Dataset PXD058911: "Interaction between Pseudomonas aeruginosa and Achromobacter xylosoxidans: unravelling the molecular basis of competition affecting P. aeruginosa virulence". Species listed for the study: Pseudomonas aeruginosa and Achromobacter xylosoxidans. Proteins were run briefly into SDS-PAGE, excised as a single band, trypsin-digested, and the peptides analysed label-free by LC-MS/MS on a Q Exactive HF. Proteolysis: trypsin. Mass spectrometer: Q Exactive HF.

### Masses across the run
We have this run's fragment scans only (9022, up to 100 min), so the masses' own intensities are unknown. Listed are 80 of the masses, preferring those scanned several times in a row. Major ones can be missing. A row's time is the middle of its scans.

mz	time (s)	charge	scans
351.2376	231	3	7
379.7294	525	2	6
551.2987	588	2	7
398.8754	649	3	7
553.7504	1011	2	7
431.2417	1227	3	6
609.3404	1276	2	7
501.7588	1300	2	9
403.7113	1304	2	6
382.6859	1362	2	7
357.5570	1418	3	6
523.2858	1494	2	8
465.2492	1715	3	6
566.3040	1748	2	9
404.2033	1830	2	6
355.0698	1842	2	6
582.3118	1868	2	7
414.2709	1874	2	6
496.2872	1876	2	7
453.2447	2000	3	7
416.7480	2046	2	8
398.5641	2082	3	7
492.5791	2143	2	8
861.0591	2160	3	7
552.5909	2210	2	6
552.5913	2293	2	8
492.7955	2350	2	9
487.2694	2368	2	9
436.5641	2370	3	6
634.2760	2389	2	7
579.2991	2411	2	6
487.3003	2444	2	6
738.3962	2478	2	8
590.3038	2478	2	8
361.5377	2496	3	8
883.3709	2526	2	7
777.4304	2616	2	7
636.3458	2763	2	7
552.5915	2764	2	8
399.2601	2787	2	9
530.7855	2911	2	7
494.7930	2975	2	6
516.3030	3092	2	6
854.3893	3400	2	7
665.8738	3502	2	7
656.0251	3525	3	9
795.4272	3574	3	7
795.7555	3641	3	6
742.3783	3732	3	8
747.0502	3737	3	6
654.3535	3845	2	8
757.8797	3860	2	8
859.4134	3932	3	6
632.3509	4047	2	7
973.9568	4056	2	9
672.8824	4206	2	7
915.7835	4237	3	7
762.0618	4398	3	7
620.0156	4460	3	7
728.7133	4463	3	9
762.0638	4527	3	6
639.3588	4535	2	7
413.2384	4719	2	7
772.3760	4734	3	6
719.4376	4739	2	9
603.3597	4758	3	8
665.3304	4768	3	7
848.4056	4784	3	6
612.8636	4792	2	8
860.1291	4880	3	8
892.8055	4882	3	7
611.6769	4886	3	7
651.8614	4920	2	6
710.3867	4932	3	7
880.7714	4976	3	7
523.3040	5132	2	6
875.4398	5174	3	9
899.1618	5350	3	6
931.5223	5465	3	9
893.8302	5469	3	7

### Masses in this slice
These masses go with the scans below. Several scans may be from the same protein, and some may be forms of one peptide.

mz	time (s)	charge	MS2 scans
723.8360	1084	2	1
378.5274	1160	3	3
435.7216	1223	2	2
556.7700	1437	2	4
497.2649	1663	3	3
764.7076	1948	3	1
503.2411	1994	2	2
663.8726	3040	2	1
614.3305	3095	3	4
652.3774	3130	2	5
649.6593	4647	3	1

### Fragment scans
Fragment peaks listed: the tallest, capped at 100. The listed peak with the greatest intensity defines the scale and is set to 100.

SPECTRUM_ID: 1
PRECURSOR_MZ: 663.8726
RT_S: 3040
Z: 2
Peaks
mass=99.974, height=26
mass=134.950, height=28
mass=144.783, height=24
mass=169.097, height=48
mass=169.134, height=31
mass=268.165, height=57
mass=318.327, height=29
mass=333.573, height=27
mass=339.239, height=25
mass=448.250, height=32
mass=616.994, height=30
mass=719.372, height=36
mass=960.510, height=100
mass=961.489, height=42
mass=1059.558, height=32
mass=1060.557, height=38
What each peak is:
169.10  b2
268.17  b3
448.25  y4
719.37  y7
960.51  y10
Proposed peptides:
1. APVVGALVGDSSVR 0.90
Protein: A-type flagellar hook-associated protein 2 (fliD, O33421, Pseudomonas aeruginosa)

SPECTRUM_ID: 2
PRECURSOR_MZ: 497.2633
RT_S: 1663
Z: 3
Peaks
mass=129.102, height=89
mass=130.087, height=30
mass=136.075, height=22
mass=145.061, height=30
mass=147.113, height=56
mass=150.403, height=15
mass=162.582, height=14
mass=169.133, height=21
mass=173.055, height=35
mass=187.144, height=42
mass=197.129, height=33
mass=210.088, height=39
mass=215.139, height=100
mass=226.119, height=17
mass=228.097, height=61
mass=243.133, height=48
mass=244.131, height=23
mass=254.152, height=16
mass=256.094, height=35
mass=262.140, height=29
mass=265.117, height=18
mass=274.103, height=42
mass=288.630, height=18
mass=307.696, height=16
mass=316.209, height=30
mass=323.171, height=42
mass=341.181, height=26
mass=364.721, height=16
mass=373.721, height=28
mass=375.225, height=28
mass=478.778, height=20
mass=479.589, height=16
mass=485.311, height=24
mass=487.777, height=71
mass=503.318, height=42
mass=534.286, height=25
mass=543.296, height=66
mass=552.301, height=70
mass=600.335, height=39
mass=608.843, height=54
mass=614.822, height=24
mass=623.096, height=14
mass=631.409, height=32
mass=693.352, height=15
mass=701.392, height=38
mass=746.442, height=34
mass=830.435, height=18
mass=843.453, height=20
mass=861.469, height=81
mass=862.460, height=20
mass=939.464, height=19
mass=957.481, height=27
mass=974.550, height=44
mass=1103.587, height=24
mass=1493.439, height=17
What each peak is:
129.10  y1-18
130.09  y1-17
145.06  a2
147.11  y1
173.06  b2
187.14  internal TL-28
197.13  internal TL-18
215.14  internal TL
243.13  internal LE
244.13  y2-18
256.09  b3-18
262.14  y2
274.10  b3
307.70  y5-17^2
316.21  y5^2
364.72  y6-18^2
373.72  y6^2
375.23  y3
478.78  y8-18^2
485.31  y4-18
487.78  y8^2
503.32  y4
543.30  y9-18^2
552.30  y9^2
600.34  y10-17^2
608.84  y10^2
614.82  b11^2
631.41  y5
746.44  y6
843.45  y7-18
861.47  y7
974.55  y8
1103.59  y9
Proposed peptides:
1. DGTLEIDDKKLDK 0.99
Protein: A-type flagellar hook-associated protein 2 (fliD, O33421, Pseudomonas aeruginosa)

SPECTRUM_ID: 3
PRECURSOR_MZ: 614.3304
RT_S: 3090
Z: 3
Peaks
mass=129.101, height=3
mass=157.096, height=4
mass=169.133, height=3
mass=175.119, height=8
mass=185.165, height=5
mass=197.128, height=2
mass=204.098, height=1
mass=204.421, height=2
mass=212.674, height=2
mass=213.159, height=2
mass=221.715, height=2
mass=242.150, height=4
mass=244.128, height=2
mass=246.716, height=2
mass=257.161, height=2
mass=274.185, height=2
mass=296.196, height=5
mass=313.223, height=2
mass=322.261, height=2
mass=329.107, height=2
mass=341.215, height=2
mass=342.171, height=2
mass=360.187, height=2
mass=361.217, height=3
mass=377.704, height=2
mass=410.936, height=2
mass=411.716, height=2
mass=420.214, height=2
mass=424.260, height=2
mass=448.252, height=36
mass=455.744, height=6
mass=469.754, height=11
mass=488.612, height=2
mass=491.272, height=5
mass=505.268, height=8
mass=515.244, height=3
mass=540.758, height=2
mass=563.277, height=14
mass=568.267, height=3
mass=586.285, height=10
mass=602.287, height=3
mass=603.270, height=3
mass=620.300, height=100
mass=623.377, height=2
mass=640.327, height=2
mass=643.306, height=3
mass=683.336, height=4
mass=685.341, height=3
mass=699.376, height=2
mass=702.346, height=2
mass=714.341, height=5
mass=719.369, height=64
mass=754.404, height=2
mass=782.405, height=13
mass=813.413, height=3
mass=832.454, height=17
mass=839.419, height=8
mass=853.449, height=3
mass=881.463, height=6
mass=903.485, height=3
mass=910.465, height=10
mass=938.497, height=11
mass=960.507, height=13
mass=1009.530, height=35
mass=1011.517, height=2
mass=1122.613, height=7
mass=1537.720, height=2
Compared with scan 1, this peptide measures about 514.24 Da heavier. Recurring here: that scan's y4, y7 and y10. Moved by the same mass: scan 1's b2 to 683.34 (b7 here), b3 to 782.41 (b8 here).
What each peak is:
129.10  a2
157.10  b2
169.13  internal PV-28
175.12  y1
185.17  internal LV-28
197.13  internal PV
213.16  internal LV
242.15  internal GAL
244.13  a3
257.16  y2-17
274.19  y2
296.20  internal PVV
341.22  internal VGAL
342.17  b7^2
360.19  y7^2
361.22  y3
448.25  y4
469.75  b10^2
505.27  b11^2
515.24  b5
563.28  y5
568.27  b6-18
586.29  b6
602.29  y6-18
603.27  y6-17
620.30  y6
683.34  b7
702.35  y7-17
719.37  y7
754.40  a8
782.41  b8
832.45  y8
881.46  b9
903.49  y9
938.50  b10
960.51  y10
1009.53  b11
1122.61  b12
Proposed peptides:
1. VGDDKAPVVGALVGDSSVR 0.99
Protein: A-type flagellar hook-associated protein 2 (fliD, O33421, Pseudomonas aeruginosa)

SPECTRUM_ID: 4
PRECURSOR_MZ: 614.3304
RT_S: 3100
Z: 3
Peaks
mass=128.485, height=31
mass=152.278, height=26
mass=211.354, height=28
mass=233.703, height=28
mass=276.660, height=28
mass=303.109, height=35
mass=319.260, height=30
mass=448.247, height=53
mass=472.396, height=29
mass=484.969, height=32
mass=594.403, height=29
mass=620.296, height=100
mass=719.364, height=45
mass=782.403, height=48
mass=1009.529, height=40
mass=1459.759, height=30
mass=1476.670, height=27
The same precursor as scan 3 and at about the same time. Shared peaks include scan 3's b8, b11, y4, y6 and y7.
What each peak is:
448.25  y4
620.30  y6
719.36  y7
782.40  b8
1009.53  b11
Proposed peptides:
1. VGDDKAPVVGALVGDSSVR 0.90
Protein: A-type flagellar hook-associated protein 2 (fliD, O33421, Pseudomonas aeruginosa)

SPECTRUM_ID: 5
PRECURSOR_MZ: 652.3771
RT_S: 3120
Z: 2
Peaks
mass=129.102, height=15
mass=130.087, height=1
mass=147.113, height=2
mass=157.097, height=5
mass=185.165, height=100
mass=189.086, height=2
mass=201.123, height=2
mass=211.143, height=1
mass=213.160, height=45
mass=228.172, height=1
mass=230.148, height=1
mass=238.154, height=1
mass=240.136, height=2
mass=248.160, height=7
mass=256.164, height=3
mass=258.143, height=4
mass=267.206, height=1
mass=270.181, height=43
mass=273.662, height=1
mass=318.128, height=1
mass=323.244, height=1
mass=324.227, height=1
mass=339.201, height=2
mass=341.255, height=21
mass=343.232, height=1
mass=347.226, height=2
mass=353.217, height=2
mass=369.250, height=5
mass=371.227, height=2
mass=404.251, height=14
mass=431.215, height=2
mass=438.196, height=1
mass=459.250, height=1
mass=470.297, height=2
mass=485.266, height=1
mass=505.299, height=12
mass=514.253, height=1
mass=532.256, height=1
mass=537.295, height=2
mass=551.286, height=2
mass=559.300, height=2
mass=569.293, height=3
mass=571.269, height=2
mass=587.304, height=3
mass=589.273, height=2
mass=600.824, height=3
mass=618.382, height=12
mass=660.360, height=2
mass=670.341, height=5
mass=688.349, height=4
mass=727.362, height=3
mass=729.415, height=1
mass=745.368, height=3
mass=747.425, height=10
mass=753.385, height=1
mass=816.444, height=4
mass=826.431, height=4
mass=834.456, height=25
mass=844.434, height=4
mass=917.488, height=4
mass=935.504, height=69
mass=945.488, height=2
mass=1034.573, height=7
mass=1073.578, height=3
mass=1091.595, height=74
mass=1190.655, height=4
What each peak is:
129.10  y1-18
130.09  y1-17
147.11  y1
157.10  internal VG
185.17  a2
189.09  internal TS
201.12  internal VT
213.16  b2
230.15  y2-18
240.14  internal GVT-18
248.16  y2
256.16  internal VGV
258.14  internal GVT
270.18  b3
318.13  internal TSE
341.26  a4
347.23  y3
369.25  b4
371.23  internal LTGV
404.25  y4
431.22  internal TSEL
459.25  y9-18^2
470.30  b5
505.30  y5
537.30  y11-18^2
618.38  y6
729.42  y7-18
747.43  y7
816.44  y8-18
834.46  y8
917.49  y9-18
935.50  y9
1034.57  y10
1073.58  y11-18
1091.60  y11
1190.66  y12
Proposed peptides:
1. LVGVTSELTGVTK 0.99
Protein: A-type flagellar hook-associated protein 2 (fliD, O33421, Pseudomonas aeruginosa)

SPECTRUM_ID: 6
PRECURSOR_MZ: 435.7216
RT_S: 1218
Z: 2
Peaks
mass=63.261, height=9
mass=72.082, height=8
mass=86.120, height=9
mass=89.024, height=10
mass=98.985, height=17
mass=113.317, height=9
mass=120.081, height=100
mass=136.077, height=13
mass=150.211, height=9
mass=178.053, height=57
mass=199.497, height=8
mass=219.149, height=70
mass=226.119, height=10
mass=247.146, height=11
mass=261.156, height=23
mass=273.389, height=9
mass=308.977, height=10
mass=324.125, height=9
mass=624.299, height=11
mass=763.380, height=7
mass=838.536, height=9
What each peak is:
72.08  imm(V)
120.08  imm(F)
136.08  imm(Y)
219.15  a2
247.15  b2
261.16  y2
624.30  y5
Proposed peptides:
1. FVEAYNK 0.60
2. something unlisted 0.40
Protein: A-type flagellar hook-associated protein 2 (fliD, O33421, Pseudomonas aeruginosa), if the peptide is right

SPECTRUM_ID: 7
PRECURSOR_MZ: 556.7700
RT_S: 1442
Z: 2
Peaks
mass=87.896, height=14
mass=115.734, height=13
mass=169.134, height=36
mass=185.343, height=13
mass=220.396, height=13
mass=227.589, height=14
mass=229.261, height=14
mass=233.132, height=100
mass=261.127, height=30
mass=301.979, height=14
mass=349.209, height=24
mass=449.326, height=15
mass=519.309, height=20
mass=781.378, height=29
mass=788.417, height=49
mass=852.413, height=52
What each peak is:
233.13  a2
261.13  b2
349.21  y3
519.31  y5
781.38  y7
788.42  y8-64
852.41  y8
Proposed peptides:
1. M(ox)LADM(ox)GITTK 0.90
Protein: A-type flagellar hook-associated protein 2 (fliD, O33421, Pseudomonas aeruginosa)

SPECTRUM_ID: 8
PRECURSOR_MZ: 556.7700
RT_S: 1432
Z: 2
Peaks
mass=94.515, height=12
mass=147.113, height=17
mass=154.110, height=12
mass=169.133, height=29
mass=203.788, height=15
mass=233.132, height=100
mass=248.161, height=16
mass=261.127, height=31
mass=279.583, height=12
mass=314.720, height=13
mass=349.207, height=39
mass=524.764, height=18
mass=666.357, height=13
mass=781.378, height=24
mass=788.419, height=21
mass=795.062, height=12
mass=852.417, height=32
The same precursor as scan 7 and at about the same time. Recurring here: scan 7's b2, y3, y7 and y8.
What each peak is:
147.11  y1
233.13  a2
248.16  y2
261.13  b2
349.21  y3
666.36  y6
781.38  y7
788.42  y8-64
852.42  y8
Proposed peptides:
1. M(ox)LADM(ox)GITTK 0.99
Protein: A-type flagellar hook-associated protein 2 (fliD, O33421, Pseudomonas aeruginosa)

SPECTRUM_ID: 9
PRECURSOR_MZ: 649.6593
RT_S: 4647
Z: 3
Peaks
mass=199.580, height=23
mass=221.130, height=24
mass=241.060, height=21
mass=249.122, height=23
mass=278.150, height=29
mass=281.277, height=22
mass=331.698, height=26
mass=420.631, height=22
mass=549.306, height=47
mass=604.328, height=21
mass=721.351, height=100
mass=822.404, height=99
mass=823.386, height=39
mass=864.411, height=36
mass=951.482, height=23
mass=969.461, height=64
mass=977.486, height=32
What each peak is:
249.12  internal FT
278.15  y2
549.31  y5
721.35  y7
822.40  y8
864.41  b8
969.46  y9
977.49  b9
Proposed peptides:
1. DKFESVSALFTGDTGLMK at M+1 0.90
Protein: A-type flagellar hook-associated protein 2 (fliD, O33421, Pseudomonas aeruginosa)

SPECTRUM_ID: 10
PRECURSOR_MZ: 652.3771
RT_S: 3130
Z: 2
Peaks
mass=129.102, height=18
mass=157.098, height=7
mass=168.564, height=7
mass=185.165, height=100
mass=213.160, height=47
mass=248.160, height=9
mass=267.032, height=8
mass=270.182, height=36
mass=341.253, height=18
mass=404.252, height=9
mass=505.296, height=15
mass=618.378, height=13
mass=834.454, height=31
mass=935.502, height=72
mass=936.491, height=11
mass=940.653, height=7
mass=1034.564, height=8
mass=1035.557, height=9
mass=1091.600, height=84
The same precursor as scan 5 and at about the same time. Recurring here: scan 5's y2, y4, y5, y6, y8, y9, y10 and y11.
What each peak is:
129.10  y1-18
157.10  internal VG
185.17  a2
213.16  b2
248.16  y2
270.18  b3
404.25  y4
505.30  y5
618.38  y6
834.45  y8
935.50  y9
1034.56  y10
1091.60  y11
Proposed peptides:
1. LVGVTSELTGVTK 0.99
Protein: A-type flagellar hook-associated protein 2 (fliD, O33421, Pseudomonas aeruginosa)

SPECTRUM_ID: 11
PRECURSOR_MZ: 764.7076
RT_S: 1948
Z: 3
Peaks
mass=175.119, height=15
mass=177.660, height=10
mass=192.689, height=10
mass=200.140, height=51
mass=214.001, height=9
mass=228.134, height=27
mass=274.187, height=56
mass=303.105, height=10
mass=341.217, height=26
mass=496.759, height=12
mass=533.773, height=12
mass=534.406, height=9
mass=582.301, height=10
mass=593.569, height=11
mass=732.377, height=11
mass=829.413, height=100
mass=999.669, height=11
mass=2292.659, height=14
What each peak is:
175.12  y1
200.14  a2
228.13  b2
274.19  y2
341.22  b3
829.41  y8
Proposed peptides:
1. NLLTTM(ox)RNEM(ox)VQPGQGTDVR 0.90
Protein: A-type flagellar hook-associated protein 2 (fliD, O33421, Pseudomonas aeruginosa)

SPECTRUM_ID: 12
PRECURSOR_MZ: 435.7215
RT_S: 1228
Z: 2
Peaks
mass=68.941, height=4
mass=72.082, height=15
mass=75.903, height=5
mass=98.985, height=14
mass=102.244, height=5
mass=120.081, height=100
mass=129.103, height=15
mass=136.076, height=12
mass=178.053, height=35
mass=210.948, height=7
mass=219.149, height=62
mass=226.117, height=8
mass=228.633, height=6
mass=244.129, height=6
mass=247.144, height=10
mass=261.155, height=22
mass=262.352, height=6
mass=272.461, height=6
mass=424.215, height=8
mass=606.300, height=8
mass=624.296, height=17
What each peak is:
72.08  imm(V)
120.08  imm(F)
129.10  y1-18
136.08  imm(Y)
219.15  a2
244.13  y2-17
247.14  b2
261.16  y2
424.22  y3
606.30  y5-18
624.30  y5
Proposed peptides:
1. FVEAYNK 0.85
2. something unlisted 0.15
Protein: A-type flagellar hook-associated protein 2 (fliD, O33421, Pseudomonas aeruginosa)

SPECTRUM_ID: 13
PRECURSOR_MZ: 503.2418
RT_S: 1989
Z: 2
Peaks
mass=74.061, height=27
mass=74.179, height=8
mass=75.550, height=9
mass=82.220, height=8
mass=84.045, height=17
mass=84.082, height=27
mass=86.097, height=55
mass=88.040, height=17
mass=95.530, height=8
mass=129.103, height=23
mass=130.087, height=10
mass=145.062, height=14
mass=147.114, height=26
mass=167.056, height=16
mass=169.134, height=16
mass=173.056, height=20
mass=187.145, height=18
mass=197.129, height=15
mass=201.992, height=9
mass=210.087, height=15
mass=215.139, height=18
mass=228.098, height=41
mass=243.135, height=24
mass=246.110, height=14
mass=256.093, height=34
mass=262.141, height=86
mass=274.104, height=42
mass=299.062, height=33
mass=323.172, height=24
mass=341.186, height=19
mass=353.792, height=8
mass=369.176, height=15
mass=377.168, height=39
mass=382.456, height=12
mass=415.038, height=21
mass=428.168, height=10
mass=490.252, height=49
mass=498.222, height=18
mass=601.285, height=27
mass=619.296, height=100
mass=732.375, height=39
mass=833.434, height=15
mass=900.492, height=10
Against scan 2, the neutral mass is about 484.30 Da lighter. Shared peaks include that scan's b2, b3, y1 and y2. Moved by the same mass: scan 2's y7 to 377.17 (y3 here), y8 to 490.25 (y4 here), y9 to 619.30 (y5 here).
What each peak is:
74.06  imm(T)
84.05  imm(E-18)
84.08  imm(K-17)
86.10  imm(L/I)
88.04  a1
129.10  y1-18
130.09  y1-17
145.06  a2
147.11  y1
173.06  b2
187.15  internal TL-28
197.13  internal TL-18
215.14  internal TL
243.14  internal LE
246.11  a3
256.09  b3-18
262.14  y2
274.10  b3
369.18  b4-18
377.17  y3
490.25  y4
498.22  b5-18
601.29  y5-18
619.30  y5
732.38  y6
833.43  y7
Proposed peptides:
1. DGTLEIDDK 0.99
Protein: A-type flagellar hook-associated protein 2 (fliD, O33421, Pseudomonas aeruginosa)

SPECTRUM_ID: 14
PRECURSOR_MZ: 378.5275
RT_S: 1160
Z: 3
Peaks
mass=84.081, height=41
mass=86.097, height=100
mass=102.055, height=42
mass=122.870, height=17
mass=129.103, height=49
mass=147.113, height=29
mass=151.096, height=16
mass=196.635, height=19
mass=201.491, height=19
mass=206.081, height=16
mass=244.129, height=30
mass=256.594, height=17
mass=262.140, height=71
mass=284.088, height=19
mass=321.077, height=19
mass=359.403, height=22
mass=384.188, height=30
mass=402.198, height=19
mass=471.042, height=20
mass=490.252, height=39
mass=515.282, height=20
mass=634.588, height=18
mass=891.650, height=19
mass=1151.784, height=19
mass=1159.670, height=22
Relative to scan 13, the neutral mass is about 128.09 Da heavier. Shared peaks include that scan's y1, y2 and y4. Shifted by that mass: that scan's b3 to 402.20 (b4 here).
What each peak is:
84.08  imm(K-17)
86.10  imm(L/I)
102.06  imm(E)
129.10  y1-18
147.11  y1
244.13  b2
262.14  y2
384.19  b4-18
402.20  b4
490.25  y4
515.28  b5
Proposed peptides:
1. KDGTLEIDDK 0.99
Protein: A-type flagellar hook-associated protein 2 (fliD, O33421, Pseudomonas aeruginosa)

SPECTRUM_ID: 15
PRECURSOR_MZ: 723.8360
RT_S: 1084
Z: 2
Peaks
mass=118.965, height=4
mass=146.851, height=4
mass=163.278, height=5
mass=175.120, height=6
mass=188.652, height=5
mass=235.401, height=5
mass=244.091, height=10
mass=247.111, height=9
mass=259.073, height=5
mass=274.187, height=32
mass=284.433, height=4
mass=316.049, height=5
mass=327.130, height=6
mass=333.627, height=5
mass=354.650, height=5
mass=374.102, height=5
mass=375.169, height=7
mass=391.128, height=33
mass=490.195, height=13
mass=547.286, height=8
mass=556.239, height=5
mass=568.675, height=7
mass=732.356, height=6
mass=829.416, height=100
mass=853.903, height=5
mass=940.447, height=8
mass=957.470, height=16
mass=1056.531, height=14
Compared with scan 11, this peptide measures about 845.44 Da lighter. The peaks in common include that scan's y1, y2 and y8.
What each peak is:
175.12  y1
244.09  b2
247.11  internal M(ox)V
274.19  y2
327.13  b3-64
374.10  b3-17
375.17  internal M(ox)VQ
391.13  b3
490.20  b4
547.29  y5
732.36  y7
829.42  y8
940.45  y9-17
957.47  y9
1056.53  y10
Proposed peptides:
1. NEM(ox)VQPGQGTDVR 0.99
Protein: A-type flagellar hook-associated protein 2 (fliD, O33421, Pseudomonas aeruginosa)

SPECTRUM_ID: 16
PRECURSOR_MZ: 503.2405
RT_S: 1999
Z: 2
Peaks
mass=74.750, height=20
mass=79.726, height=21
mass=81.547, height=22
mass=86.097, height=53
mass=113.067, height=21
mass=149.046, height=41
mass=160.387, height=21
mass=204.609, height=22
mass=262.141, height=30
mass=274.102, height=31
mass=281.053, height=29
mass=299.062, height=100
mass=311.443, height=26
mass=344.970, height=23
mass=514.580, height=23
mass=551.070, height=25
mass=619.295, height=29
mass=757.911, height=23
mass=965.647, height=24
Same precursor as scan 13 and at about the same time. Shared peaks include that scan's b3, y2 and y5.
What each peak is:
86.10  imm(L/I)
262.14  y2
274.10  b3
619.30  y5
Proposed peptides:
1. DGTLEIDDK 0.90
Protein: A-type flagellar hook-associated protein 2 (fliD, O33421, Pseudomonas aeruginosa)

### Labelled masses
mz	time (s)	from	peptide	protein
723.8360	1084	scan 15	NEM(ox)VQPGQGTDVR	fliD
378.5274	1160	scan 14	KDGTLEIDDK	fliD
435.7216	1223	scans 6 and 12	FVEAYNK	fliD
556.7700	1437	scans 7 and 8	M(ox)LADM(ox)GITTK	fliD
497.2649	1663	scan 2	DGTLEIDDKKLDK	fliD
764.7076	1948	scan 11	NLLTTM(ox)RNEM(ox)VQPGQGTDVR	fliD
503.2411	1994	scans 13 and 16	DGTLEIDDK	fliD
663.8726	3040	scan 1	APVVGALVGDSSVR	fliD
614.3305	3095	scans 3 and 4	VGDDKAPVVGALVGDSSVR	fliD
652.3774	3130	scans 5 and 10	LVGVTSELTGVTK	fliD
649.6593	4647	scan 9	DKFESVSALFTGDTGLMK at M+1	fliD

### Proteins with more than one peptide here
- Scans 1, 2, 3, 4, 5, 7, 8, 9, 10, 11, 12, 13, 14, 15 and 16: 11 peptides of A-type flagellar hook-associated protein 2 (fliD, O33421, Pseudomonas aeruginosa). These scans cover residues 292-374 and 378-395 of its 478 residues. Scan 6 may belong here too.